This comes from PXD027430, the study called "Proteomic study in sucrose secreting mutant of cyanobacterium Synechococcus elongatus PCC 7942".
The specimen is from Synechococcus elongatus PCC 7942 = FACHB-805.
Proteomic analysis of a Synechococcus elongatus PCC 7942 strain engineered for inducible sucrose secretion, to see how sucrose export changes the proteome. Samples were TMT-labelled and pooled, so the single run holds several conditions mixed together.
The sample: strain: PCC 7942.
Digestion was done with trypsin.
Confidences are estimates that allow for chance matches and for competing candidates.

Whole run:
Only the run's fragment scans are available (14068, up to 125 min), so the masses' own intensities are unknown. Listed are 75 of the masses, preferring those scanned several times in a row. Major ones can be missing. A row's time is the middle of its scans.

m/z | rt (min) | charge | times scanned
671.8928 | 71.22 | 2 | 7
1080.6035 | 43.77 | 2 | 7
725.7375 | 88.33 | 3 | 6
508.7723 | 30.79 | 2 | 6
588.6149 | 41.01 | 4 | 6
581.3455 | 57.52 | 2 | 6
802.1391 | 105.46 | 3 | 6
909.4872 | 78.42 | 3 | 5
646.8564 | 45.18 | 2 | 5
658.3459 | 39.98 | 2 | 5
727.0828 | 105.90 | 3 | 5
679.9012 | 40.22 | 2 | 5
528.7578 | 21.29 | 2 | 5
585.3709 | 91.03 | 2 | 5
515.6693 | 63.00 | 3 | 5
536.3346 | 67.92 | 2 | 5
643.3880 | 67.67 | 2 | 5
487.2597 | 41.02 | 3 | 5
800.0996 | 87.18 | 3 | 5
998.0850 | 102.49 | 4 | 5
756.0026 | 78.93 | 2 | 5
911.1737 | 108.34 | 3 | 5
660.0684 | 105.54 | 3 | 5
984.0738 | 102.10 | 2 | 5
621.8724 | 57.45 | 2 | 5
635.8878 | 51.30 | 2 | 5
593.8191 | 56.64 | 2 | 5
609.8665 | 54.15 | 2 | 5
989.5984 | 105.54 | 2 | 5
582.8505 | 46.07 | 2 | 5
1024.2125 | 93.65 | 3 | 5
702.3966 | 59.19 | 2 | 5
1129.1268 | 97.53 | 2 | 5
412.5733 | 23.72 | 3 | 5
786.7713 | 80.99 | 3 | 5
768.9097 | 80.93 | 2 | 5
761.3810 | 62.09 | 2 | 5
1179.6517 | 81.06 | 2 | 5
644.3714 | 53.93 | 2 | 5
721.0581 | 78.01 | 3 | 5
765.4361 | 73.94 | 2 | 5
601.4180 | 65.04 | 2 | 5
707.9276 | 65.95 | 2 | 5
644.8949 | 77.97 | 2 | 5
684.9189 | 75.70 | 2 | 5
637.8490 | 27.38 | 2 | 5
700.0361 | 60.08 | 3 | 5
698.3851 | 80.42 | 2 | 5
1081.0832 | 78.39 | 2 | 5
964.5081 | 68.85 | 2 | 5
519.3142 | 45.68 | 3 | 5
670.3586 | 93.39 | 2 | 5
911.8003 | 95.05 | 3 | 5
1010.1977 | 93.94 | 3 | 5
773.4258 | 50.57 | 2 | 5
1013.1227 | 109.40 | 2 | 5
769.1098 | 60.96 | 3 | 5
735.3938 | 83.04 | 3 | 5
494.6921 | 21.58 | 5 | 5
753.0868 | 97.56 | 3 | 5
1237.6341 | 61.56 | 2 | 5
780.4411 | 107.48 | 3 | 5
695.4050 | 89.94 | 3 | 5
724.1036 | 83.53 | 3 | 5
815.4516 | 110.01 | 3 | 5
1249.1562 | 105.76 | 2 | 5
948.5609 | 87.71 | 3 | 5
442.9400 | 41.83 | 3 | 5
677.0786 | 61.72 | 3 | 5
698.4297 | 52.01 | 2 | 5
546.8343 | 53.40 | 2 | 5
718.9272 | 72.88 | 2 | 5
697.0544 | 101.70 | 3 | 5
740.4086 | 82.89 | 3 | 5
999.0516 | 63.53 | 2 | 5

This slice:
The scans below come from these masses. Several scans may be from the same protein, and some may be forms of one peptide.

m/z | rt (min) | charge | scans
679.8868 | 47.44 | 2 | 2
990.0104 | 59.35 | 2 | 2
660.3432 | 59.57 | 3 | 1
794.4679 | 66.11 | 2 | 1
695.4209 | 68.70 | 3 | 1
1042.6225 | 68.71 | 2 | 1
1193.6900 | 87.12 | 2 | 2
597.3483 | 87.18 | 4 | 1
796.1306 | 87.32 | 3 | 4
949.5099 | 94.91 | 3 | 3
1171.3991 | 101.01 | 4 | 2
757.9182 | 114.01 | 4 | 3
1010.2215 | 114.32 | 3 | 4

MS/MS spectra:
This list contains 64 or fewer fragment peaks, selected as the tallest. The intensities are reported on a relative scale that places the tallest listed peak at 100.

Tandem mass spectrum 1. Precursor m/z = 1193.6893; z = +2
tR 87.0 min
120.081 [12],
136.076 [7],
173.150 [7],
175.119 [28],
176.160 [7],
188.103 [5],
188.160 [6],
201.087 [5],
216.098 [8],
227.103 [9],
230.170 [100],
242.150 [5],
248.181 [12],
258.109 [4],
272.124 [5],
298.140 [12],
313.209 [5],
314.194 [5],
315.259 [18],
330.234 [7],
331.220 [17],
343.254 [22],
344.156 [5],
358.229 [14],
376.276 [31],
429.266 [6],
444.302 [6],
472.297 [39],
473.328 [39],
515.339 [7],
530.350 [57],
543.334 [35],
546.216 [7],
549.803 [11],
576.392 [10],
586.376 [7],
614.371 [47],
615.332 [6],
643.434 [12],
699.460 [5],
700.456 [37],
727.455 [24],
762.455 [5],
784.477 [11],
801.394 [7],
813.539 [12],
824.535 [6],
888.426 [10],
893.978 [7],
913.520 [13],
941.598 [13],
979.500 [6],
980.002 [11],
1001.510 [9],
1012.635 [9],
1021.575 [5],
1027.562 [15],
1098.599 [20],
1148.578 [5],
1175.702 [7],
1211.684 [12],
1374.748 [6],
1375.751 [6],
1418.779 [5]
Possible peptides:
#1 (+229.16)-IEAALGENALYAGAIGLGPK(+229.16) (99%)
Interpreted peaks:
immonium Y: 136.076
EA internal: 201.087
intact tag: 230.170
ALG internal: 242.150
EAA internal: 272.124
a1: 315.259
b1: 343.254
y1: 376.276
a2: 444.302
b2: 472.297
y2: 473.328
a3: 515.339
y3: 530.350
b3: 543.334
a4: 586.376
b4: 614.371
y4: 643.434
a5: 699.460
y5: 700.456
b5: 727.455
b6: 784.477
y6: 813.539
b7: 913.520
y8: 941.598
y9: 1012.635
b8: 1027.562
b9: 1098.599
y10: 1175.702
b10: 1211.684
b11: 1374.748
b11 isotope: 1375.751

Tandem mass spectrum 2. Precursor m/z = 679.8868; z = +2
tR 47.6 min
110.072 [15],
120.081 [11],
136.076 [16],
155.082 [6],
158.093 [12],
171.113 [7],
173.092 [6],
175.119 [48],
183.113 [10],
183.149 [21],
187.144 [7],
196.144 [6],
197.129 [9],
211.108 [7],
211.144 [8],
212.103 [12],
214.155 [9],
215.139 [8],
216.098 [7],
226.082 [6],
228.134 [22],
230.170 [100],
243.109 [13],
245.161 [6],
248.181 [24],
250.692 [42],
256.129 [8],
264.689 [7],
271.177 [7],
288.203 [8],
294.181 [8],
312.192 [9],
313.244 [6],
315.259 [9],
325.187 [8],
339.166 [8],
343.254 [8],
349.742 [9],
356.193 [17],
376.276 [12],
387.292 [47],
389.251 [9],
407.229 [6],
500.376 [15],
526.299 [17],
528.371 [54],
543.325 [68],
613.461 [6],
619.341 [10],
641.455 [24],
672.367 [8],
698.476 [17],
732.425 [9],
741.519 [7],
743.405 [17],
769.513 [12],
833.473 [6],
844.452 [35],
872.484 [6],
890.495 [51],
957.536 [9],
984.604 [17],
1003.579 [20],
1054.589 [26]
Possible peptides:
#1 LNQIGTLTETLR (99%)
Interpreted peaks:
y1-NH3: 158.093
y1: 175.119
b2-NH3: 211.108
b2: 228.134
y2-NH3: 271.177
y2: 288.203
b3-NH3: 339.166
b3: 356.193
y3: 389.251
b5: 526.299
y5: 619.341
y6: 732.425
y7: 833.473
y8-H2O: 872.484
y8: 890.495
y9: 1003.579

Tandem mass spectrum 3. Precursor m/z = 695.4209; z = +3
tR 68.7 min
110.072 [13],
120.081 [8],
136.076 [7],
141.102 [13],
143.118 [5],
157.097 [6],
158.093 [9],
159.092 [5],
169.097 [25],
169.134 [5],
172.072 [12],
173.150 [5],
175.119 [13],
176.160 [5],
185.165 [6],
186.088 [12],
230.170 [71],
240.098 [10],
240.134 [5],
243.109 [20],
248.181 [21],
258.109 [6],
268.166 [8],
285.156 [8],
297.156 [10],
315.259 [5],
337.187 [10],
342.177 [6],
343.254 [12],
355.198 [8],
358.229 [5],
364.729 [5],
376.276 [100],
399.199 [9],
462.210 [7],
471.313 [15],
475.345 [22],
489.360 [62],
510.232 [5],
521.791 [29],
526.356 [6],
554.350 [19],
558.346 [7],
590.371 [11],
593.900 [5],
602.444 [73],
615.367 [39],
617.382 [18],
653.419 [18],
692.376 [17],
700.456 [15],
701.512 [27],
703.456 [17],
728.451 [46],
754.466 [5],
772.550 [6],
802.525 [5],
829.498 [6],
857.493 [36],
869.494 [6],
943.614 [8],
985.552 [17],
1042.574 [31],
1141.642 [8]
Possible peptides:
#1 (+229.16)-LQSGIEQGVGNAVLIK(+229.16) (99%)
Interpreted peaks:
GV internal: 157.097
QG-CO internal: 158.093
GN internal: 172.072
QG internal: 186.088
intact tag: 230.170
EQ-H2O internal: 240.098
GNA internal: 243.109
EQ internal: 258.109
QGV internal: 285.156
a1: 315.259
QGVG internal: 342.177
b1: 343.254
y1: 376.276
b2: 471.313
y2: 489.360
b3: 558.346
y3: 602.444
b4: 615.367
a5: 700.456
y4: 701.512
b5: 728.451
y5: 772.550
a6: 829.498
b6: 857.493
y7: 943.614
b7: 985.552
b8: 1042.574
b9: 1141.642
Another precursor seems to contribute: (+229.16)-AGPVVTDQGNLVLDVK(+229.16) (3+), giving b2 358.229, y2 475.345, b4 554.350, y3 590.371, b5 653.419, y4 703.456, b6 754.466, y5 802.525, b7 869.494

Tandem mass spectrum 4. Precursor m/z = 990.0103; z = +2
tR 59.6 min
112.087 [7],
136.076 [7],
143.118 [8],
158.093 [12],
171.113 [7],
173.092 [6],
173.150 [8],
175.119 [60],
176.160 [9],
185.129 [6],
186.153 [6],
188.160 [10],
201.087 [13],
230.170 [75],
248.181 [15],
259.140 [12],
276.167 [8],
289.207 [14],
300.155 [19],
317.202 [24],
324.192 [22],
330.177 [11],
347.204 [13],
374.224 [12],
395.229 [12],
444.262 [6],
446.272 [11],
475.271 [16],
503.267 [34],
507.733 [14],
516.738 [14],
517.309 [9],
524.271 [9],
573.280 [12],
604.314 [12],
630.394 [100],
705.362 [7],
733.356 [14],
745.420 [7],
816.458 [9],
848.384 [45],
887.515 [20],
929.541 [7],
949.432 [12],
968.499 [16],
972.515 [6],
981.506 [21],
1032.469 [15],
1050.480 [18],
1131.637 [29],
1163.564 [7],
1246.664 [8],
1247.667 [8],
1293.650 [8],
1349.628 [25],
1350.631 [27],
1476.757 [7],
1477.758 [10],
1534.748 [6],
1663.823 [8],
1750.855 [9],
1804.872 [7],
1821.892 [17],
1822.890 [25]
Possible peptides:
#1 (+229.16)-SGETEDTTIADLAVATR (99%)
Interpreted peaks:
immonium R-NH3: 112.087
AV-CO internal: 143.118
y1-NH3: 158.093
AV internal: 171.113
AT internal: 173.092
y1: 175.119
IA internal: 185.129
intact tag: 230.170
y2-NH3: 259.140
y2: 276.167
a1: 289.207
IAD internal: 300.155
b1: 317.202
y3-NH3: 330.177
y3: 347.204
b2: 374.224
y4: 446.272
a3: 475.271
b3: 503.267
y5: 517.309
b4: 604.314
y6: 630.394
a5: 705.362
b5: 733.356
y7: 745.420
y8: 816.458
b6: 848.384
y9: 929.541
b7: 949.432
precursor-NH3 2+: 981.506
b8-H2O: 1032.469
b8: 1050.480
y11: 1131.637
b9: 1163.564
y12: 1246.664
y12 isotope: 1247.667
b11: 1349.628
b11 isotope: 1350.631
y14: 1476.757
y14 isotope: 1477.758

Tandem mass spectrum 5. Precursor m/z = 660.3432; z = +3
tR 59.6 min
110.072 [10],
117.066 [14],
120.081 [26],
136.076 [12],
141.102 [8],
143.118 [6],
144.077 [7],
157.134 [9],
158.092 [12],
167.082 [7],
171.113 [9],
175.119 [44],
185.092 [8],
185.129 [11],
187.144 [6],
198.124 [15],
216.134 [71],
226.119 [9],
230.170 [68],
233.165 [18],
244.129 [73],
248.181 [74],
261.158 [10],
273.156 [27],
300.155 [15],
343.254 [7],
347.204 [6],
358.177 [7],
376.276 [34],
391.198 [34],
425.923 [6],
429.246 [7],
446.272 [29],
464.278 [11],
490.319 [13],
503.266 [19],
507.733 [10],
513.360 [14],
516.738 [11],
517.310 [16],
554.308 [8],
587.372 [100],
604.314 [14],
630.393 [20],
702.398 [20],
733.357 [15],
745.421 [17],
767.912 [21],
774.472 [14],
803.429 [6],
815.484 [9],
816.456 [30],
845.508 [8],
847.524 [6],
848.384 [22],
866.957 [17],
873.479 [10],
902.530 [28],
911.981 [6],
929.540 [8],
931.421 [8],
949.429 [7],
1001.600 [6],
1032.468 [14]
Same neutral mass as scan 4, in a different charge state and at about the same time. Shared peaks include that scan's y1, y3, y4, y5, y6, y7, y8 and y9.
Possible peptides:
#1 (+229.16)-SGETEDTTIADLAVATR (99%)
Interpreted peaks:
y1-NH3: 158.092
y1: 175.119
intact tag: 230.170
IAD internal: 300.155
y3: 347.204
y4-NH3: 429.246
y4: 446.272
b3: 503.266
y5: 517.310
b4: 604.314
y6: 630.393
b5: 733.357
y7: 745.421
y8: 816.456
b6: 848.384
y9: 929.540
b7-H2O: 931.421
b7: 949.429
b8-H2O: 1032.468

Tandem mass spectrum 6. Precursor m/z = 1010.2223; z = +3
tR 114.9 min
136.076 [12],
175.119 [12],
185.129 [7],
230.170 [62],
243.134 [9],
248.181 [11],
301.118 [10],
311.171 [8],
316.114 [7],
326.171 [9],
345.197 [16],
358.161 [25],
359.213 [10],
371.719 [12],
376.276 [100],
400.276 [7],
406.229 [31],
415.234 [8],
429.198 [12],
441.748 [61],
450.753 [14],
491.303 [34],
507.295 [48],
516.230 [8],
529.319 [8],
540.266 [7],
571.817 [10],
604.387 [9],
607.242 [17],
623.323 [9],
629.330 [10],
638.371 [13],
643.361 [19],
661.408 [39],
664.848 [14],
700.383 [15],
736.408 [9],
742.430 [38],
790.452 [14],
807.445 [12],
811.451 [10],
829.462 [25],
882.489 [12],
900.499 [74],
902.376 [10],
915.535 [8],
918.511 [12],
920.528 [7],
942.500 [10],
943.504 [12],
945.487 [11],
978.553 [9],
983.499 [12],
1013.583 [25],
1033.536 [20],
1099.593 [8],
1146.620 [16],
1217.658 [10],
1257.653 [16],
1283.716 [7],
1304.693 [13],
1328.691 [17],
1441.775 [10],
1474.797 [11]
Possible peptides:
#1 (+229.16)-AVENVSAIEDALIGLSALDQEGLDK(+229.16) (99%)
Interpreted peaks:
AI internal: 185.129
intact tag: 230.170
IE internal: 243.134
EDA internal: 316.114
IED internal: 358.161
y1: 376.276
b2: 400.276
AIED internal: 429.198
y6-H2O 2+: 450.753
y2: 491.303
b3: 529.319
y3: 604.387
b4: 643.361
y4: 661.408
y11-H2O 2+: 700.383
b5: 742.430
y5: 790.452
b6-H2O: 811.451
b6: 829.462
b7-H2O: 882.489
b7: 900.499
y6: 918.511
b8: 1013.583
y7: 1033.536
y8: 1146.620
y9: 1217.658
b10: 1257.653
y10: 1304.693
b11: 1328.691
b12: 1441.775
y12: 1474.797
Another precursor seems to contribute: (+229.16)-ETYLALGVPGASVAEGVR (2+), giving y1 175.119, b3 623.323, b4 736.408, b5 807.445, b6 920.528, y10 942.500

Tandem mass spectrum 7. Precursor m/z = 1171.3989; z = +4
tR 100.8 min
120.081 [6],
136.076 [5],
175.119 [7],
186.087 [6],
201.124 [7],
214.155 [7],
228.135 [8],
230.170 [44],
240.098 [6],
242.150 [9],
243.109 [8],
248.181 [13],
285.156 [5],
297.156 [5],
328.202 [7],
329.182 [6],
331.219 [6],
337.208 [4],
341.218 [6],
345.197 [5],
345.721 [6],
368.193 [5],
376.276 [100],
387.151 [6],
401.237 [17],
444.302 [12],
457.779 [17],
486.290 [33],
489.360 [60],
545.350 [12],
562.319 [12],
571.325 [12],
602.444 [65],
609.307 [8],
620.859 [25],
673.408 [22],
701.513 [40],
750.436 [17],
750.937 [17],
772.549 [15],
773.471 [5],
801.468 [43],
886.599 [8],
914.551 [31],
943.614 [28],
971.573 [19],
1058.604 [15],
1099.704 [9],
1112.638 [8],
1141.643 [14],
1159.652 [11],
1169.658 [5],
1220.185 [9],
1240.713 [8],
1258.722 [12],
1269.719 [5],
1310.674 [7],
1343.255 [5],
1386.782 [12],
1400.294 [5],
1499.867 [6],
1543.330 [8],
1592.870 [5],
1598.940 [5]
Compared with scan 3, the neutral mass is about 2598.33 Da heavier. Shared peaks include that scan's y1, y2, y3, y4, y5 and y7.
Possible peptides:
#1 (+229.16)-TLTQQLGSTVQLVGDDLFVTNPDRLQSGIEQGVGNAVLIK(+229.16) (99%)
Interpreted peaks:
immonium F: 120.081
QG internal: 186.087
TV internal: 201.124
QL-CO internal: 214.155
VQ internal: 228.135
intact tag: 230.170
QL internal: 242.150
GNA internal: 243.109
QGV internal: 285.156
TVQ internal: 329.182
b1: 331.219
VQL internal: 341.218
y1: 376.276
VGDD internal: 387.151
b2: 444.302
y2: 489.360
b3: 545.350
y3: 602.444
b4: 673.408
y4: 701.513
y5: 772.549
a5: 773.471
b5: 801.468
y6: 886.599
b6: 914.551
y7: 943.614
b7: 971.573
b8: 1058.604
y9: 1099.704
b9-H2O: 1141.643
b9: 1159.652
b10-H2O: 1240.713
b10: 1258.722
b11: 1386.782
b12: 1499.867
b13: 1598.940

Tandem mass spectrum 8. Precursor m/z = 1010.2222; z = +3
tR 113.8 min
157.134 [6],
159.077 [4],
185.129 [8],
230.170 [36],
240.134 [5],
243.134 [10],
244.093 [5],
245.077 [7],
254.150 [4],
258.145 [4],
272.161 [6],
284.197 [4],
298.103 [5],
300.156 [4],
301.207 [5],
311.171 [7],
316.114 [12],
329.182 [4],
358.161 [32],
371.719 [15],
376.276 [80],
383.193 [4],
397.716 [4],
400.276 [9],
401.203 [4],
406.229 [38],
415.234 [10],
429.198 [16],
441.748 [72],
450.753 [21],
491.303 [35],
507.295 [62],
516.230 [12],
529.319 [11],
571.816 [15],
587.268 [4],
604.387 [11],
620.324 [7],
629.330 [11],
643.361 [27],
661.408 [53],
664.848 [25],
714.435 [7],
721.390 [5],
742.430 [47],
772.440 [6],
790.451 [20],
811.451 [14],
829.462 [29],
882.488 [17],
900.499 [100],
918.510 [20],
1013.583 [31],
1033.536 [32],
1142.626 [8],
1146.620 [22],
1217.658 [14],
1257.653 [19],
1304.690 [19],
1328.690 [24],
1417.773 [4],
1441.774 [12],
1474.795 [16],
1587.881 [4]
The same precursor as scan 6. The peaks in common include that scan's y4, y5, y6, y7, y8, y9, y10 and y12.
Possible peptides:
#1 (+229.16)-AVENVSAIEDALIGLSALDQEGLDK(+229.16) (99%)
Interpreted peaks:
AI-CO internal: 157.134
SA internal: 159.077
AI internal: 185.129
intact tag: 230.170
VSA-H2O internal: 240.134
IE internal: 243.134
EN internal: 244.093
ED internal: 245.077
SAI-H2O internal: 254.150
VSA internal: 258.145
SAI internal: 272.161
LIG internal: 284.197
EDA-H2O internal: 298.103
DAL internal: 300.156
b1: 301.207
EDA internal: 316.114
GLSA internal: 329.182
IED internal: 358.161
y1: 376.276
b2: 400.276
SAIE internal: 401.203
AIED internal: 429.198
y6-H2O 2+: 450.753
y2: 491.303
b3: 529.319
y3: 604.387
b4: 643.361
y4: 661.408
a5: 714.435
b5: 742.430
y5-H2O: 772.440
y5: 790.451
b6-H2O: 811.451
b6: 829.462
b7-H2O: 882.488
b7: 900.499
y6: 918.510
b8: 1013.583
y7: 1033.536
b9: 1142.626
y8: 1146.620
y9: 1217.658
b10: 1257.653
y10: 1304.690
b11: 1328.690
y11: 1417.773
b12: 1441.774
y12: 1474.795
y13: 1587.881

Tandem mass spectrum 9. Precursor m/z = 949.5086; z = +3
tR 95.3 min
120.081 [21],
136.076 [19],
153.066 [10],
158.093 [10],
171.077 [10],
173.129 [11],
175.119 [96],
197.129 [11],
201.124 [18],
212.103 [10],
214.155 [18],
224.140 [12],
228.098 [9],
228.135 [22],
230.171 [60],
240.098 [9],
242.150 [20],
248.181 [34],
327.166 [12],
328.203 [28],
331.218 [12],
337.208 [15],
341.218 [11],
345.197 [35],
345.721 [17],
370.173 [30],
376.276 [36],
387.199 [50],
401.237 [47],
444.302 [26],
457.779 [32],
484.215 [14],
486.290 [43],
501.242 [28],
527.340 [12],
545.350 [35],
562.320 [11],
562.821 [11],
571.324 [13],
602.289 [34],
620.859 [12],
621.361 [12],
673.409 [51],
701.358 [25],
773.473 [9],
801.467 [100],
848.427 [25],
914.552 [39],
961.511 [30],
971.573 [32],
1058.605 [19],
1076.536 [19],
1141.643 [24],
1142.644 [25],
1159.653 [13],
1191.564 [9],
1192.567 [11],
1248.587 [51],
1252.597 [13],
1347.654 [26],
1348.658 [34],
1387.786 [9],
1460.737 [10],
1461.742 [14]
Relative to scan 7, this peptide measures about 1836.06 Da lighter. Shared peaks include scan 7's b2, b3, b4, b5, b6, b7, b8 and b9.
Possible peptides:
#1 (+229.16)-TLTQQLGSTVQLVGDDLFVTNPDR (99%)
Interpreted peaks:
immonium F: 120.081
y1-NH3: 158.093
TV-CO internal: 173.129
y1: 175.119
TV internal: 201.124
NP internal: 212.103
QL-CO internal: 214.155
VQ internal: 228.135
intact tag: 230.171
QL internal: 242.150
b1: 331.218
VQL internal: 341.218
y3-NH3: 370.173
y3: 387.199
b2: 444.302
y4-NH3: 484.215
y4: 501.242
b3-H2O: 527.340
b3: 545.350
y5: 602.289
b4: 673.409
y6: 701.358
a5: 773.473
b5: 801.467
y7: 848.427
b6: 914.552
y8: 961.511
b7: 971.573
b8: 1058.605
y9: 1076.536
b9-H2O: 1141.643
b9-H2O isotope: 1142.644
b9: 1159.653
y10: 1191.564
y10 isotope: 1192.567
y11: 1248.587
y12: 1347.654
y12 isotope: 1348.658
y13: 1460.737
y13 isotope: 1461.742

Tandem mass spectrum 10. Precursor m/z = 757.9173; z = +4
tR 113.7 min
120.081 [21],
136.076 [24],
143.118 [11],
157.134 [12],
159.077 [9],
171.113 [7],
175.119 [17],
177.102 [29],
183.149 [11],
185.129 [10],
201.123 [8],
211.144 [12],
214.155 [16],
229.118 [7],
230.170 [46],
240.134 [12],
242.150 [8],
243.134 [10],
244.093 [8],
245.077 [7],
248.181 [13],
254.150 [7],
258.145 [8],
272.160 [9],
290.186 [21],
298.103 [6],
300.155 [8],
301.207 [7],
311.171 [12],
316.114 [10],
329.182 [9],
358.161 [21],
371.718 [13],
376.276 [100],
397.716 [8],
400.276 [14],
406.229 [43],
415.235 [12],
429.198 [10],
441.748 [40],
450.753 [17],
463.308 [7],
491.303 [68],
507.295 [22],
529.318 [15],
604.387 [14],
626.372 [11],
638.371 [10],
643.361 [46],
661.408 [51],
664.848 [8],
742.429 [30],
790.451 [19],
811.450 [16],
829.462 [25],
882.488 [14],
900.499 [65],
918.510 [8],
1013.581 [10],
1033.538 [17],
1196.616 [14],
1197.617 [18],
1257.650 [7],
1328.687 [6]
The same neutral mass as scan 8, in a different charge state and at about the same time. Recurring here: scan 8's b11, y1, y2, y3, y4, y5, y6 and y7.
Possible peptides:
#1 (+229.16)-AVENVSAIEDALIGLSALDQEGLDK(+229.16) (99%)
Interpreted peaks:
IG-CO internal: 143.118
AI-CO internal: 157.134
SA internal: 159.077
IG internal: 171.113
AI internal: 185.129
LS internal: 201.123
VE internal: 229.118
intact tag: 230.170
VSA-H2O internal: 240.134
IE internal: 243.134
EN internal: 244.093
ED internal: 245.077
SAI-H2O internal: 254.150
VSA internal: 258.145
SAI internal: 272.160
EDA-H2O internal: 298.103
DAL internal: 300.155
b1: 301.207
EDA internal: 316.114
GLSA internal: 329.182
IED internal: 358.161
y1: 376.276
b2: 400.276
AIED internal: 429.198
y6-H2O 2+: 450.753
y2: 491.303
b3: 529.318
y3: 604.387
b4: 643.361
y4: 661.408
b5: 742.429
y5: 790.451
b6-H2O: 811.450
b6: 829.462
b7-H2O: 882.488
b7: 900.499
y6: 918.510
b8: 1013.581
y7: 1033.538
b10: 1257.650
b11: 1328.687

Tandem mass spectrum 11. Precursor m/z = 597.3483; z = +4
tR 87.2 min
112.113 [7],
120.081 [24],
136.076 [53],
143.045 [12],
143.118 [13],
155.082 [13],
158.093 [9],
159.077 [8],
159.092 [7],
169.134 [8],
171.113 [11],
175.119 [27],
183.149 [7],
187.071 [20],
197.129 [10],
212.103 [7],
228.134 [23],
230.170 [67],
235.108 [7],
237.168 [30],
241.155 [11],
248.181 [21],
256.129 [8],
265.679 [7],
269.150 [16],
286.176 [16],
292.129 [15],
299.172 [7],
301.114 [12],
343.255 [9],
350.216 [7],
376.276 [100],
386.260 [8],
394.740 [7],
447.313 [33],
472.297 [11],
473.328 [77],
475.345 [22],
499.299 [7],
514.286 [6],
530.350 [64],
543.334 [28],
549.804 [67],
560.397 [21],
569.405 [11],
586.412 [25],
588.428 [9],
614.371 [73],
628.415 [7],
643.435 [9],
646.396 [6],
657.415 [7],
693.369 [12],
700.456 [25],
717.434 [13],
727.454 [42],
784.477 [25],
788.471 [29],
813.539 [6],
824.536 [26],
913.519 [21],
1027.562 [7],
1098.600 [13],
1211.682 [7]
Same neutral mass as scan 1, at another charge and at about the same time. Recurring here: scan 1's b9, b10, y1, y2, y3, y4, y5 and y6.
Possible peptides:
#1 (+229.16)-IEAALGENALYAGAIGLGPK(+229.16) (99%)
Interpreted peaks:
immonium Y: 136.076
LG-CO internal: 143.118
GP internal: 155.082
GE-CO internal: 159.077
LG internal: 171.113
GE internal: 187.071
GLG internal: 228.134
intact tag: 230.170
YA internal: 235.108
y2 2+: 237.168
y3 2+: 265.679
YAG internal: 292.129
NAL internal: 299.172
GEN internal: 301.114
b1: 343.255
y1: 376.276
b2: 472.297
y2: 473.328
y3: 530.350
b3: 543.334
b4: 614.371
y4: 643.435
y5: 700.456
b5: 727.454
b6: 784.477
y6: 813.539
b7: 913.519
b8: 1027.562
b9: 1098.600
b10: 1211.682

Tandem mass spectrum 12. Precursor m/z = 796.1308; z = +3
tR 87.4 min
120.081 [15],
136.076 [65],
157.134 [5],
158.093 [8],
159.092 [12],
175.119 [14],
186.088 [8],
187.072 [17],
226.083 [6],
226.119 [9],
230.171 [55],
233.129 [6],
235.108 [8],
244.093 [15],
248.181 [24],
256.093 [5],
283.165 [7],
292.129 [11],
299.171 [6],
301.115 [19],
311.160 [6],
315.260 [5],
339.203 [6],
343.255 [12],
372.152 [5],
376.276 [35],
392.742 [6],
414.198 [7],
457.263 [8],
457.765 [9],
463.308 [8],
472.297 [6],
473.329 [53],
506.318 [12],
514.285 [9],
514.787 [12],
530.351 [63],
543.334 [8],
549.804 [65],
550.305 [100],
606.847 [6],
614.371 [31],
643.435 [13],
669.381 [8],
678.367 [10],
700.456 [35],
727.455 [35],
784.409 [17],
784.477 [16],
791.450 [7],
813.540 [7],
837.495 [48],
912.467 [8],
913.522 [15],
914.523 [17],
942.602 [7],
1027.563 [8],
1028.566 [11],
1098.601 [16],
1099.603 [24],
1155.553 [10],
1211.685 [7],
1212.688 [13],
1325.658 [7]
Same neutral mass as scan 11, at another charge and at about the same time. Recurring here: scan 11's b9, b10, y1, y2, y3, y4, y5 and y6.
Possible peptides:
#1 (+229.16)-IEAALGENALYAGAIGLGPK(+229.16) (99%)
Interpreted peaks:
immonium Y: 136.076
intact tag: 230.171
YAG internal: 292.129
NAL internal: 299.171
GEN internal: 301.115
a1: 315.260
b1: 343.255
GENA internal: 372.152
y1: 376.276
LGEN internal: 414.198
b2: 472.297
y2: 473.329
y3: 530.351
b3: 543.334
b4: 614.371
y4: 643.435
y5: 700.456
b5: 727.455
b6: 784.477
y6: 813.540
b7: 913.522
b7 isotope: 914.523
b8: 1027.563
b9: 1098.601
b10: 1211.685

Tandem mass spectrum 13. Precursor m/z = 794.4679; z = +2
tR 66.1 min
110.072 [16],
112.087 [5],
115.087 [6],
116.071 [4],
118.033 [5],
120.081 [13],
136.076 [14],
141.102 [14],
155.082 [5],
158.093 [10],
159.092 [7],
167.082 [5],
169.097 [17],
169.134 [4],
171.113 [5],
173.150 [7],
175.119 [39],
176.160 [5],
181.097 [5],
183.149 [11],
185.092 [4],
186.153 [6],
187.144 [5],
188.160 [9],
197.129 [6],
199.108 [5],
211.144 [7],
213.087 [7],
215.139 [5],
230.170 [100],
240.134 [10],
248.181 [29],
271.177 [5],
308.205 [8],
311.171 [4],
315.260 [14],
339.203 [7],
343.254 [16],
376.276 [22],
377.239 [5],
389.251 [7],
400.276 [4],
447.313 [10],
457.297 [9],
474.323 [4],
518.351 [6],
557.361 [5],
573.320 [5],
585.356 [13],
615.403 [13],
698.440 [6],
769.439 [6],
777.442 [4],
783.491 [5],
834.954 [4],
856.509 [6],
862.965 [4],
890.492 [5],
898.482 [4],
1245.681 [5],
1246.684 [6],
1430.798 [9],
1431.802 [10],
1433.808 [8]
Against scan 2, the neutral mass is about 229.16 Da heavier. Shared peaks include that scan's y1, y3 and y8. Moved by the same mass: scan 2's b2 to 457.297, b3 to 585.356.
Possible peptides:
#1 (+229.16)-LNQIGTLTETLR (99%)
Interpreted peaks:
immonium R-NH3: 112.087
y1-NH3: 158.093
y1: 175.119
intact tag: 230.170
y2-NH3: 271.177
a1: 315.260
b1: 343.254
y3: 389.251
b2: 457.297
a3: 557.361
b3: 585.356
b4: 698.440
b6: 856.509
y8: 890.492
y11: 1245.681
y11 isotope: 1246.684

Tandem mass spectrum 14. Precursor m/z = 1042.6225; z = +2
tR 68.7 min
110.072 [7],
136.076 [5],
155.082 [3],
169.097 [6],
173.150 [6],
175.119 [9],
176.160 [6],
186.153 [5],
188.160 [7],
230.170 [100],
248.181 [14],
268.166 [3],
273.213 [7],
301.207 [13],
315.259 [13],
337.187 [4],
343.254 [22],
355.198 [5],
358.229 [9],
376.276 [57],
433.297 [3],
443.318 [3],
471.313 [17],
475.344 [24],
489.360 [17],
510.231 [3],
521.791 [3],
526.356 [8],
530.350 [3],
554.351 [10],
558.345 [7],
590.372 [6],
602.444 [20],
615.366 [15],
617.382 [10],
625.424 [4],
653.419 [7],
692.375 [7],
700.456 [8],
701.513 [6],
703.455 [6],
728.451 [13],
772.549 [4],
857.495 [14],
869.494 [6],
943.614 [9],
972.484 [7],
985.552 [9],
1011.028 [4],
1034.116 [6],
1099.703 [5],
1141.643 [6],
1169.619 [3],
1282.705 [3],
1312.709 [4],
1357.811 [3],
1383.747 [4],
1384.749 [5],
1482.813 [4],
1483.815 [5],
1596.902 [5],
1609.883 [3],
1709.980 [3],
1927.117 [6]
Same neutral mass as scan 3, at another charge and at about the same time. The peaks in common include scan 3's b7, b9, y1, y2, y3, y4, y5 and y7.
Possible peptides:
#1 (+229.16)-LQSGIEQGVGNAVLIK(+229.16) (90%)
Interpreted peaks:
intact tag: 230.170
a1: 315.259
b1: 343.254
y1: 376.276
a2: 443.318
b2: 471.313
y2: 489.360
a3: 530.350
b3: 558.345
y3: 602.444
b4: 615.366
a5: 700.456
y4: 701.513
b5: 728.451
y5: 772.549
b6: 857.495
y7: 943.614
b7: 985.552
precursor-NH3 2+: 1034.116
y9: 1099.703
b9: 1141.643
b11: 1312.709
b12: 1383.747
b12 isotope: 1384.749
b13: 1482.813
b13 isotope: 1483.815
Another precursor seems to contribute: (+229.16)-AGPVVTDQGNLVLDVK(+229.16) (2+), giving b2 358.229, y2 475.344, b4 554.351, y3 590.372, b5 653.419, y4 703.455, b7 869.494

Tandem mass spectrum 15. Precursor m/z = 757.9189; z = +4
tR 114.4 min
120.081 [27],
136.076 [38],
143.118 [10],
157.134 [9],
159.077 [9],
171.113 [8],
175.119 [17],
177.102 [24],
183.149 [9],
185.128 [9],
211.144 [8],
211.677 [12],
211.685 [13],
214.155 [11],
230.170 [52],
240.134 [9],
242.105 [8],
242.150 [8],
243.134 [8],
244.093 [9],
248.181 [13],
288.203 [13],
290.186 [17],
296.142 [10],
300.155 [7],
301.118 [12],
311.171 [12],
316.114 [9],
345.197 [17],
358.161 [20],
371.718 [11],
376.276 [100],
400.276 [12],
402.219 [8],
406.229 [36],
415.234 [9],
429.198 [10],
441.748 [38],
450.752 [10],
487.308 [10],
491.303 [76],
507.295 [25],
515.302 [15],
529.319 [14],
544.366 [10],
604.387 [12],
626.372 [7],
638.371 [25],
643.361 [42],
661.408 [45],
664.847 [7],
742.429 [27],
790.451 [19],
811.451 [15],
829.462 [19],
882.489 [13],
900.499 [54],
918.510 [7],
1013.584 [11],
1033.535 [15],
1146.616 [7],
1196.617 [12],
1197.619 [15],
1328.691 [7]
The same neutral mass as scan 6, at another charge. Recurring here: scan 6's y1, y2, y3, y4, y5, y6, y7 and y8.
Possible peptides:
#1 (+229.16)-AVENVSAIEDALIGLSALDQEGLDK(+229.16) (99%)
Interpreted peaks:
IG-CO internal: 143.118
AI-CO internal: 157.134
SA internal: 159.077
IG internal: 171.113
AI internal: 185.128
intact tag: 230.170
IE internal: 243.134
EN internal: 244.093
DAL internal: 300.155
EDA internal: 316.114
IED internal: 358.161
y1: 376.276
b2: 400.276
AIED internal: 429.198
y6-H2O 2+: 450.752
y2: 491.303
b3: 529.319
y3: 604.387
b4: 643.361
y4: 661.408
b5: 742.429
y5: 790.451
b6-H2O: 811.451
b6: 829.462
b7-H2O: 882.489
b7: 900.499
y6: 918.510
b8: 1013.584
y7: 1033.535
y8: 1146.616
b11: 1328.691

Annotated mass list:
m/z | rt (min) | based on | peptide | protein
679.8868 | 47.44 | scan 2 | LNQIGTLTETLR | eno
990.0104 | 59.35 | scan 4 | (+229.16)-SGETEDTTIADLAVATR | eno
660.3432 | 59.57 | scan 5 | (+229.16)-SGETEDTTIADLAVATR | eno
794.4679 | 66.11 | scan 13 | (+229.16)-LNQIGTLTETLR | eno
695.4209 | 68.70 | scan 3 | (+229.16)-LQSGIEQGVGNAVLIK(+229.16) | eno
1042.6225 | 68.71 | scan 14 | (+229.16)-LQSGIEQGVGNAVLIK(+229.16) | eno
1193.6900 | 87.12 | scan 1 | (+229.16)-IEAALGENALYAGAIGLGPK(+229.16) | eno
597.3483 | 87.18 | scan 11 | (+229.16)-IEAALGENALYAGAIGLGPK(+229.16) | eno
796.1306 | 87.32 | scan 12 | (+229.16)-IEAALGENALYAGAIGLGPK(+229.16) | eno
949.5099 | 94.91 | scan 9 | (+229.16)-TLTQQLGSTVQLVGDDLFVTNPDR | eno
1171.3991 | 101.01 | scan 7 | (+229.16)-TLTQQLGSTVQLVGDDLFVTNPDRLQSGIEQGVGNAVLIK(+229.16) | eno
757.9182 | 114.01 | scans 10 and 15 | (+229.16)-AVENVSAIEDALIGLSALDQEGLDK(+229.16) | eno
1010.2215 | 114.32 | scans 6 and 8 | (+229.16)-AVENVSAIEDALIGLSALDQEGLDK(+229.16) | eno

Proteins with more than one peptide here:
- Scans 1, 2, 3, 4, 5, 6, 7, 8, 9, 10, 11, 12, 13, 14 and 15: 7 peptides of Enolase (eno, Q31QJ8). These scans cover residues 72-96, 300-351, 369-385 and 409-428 of its 430 residues.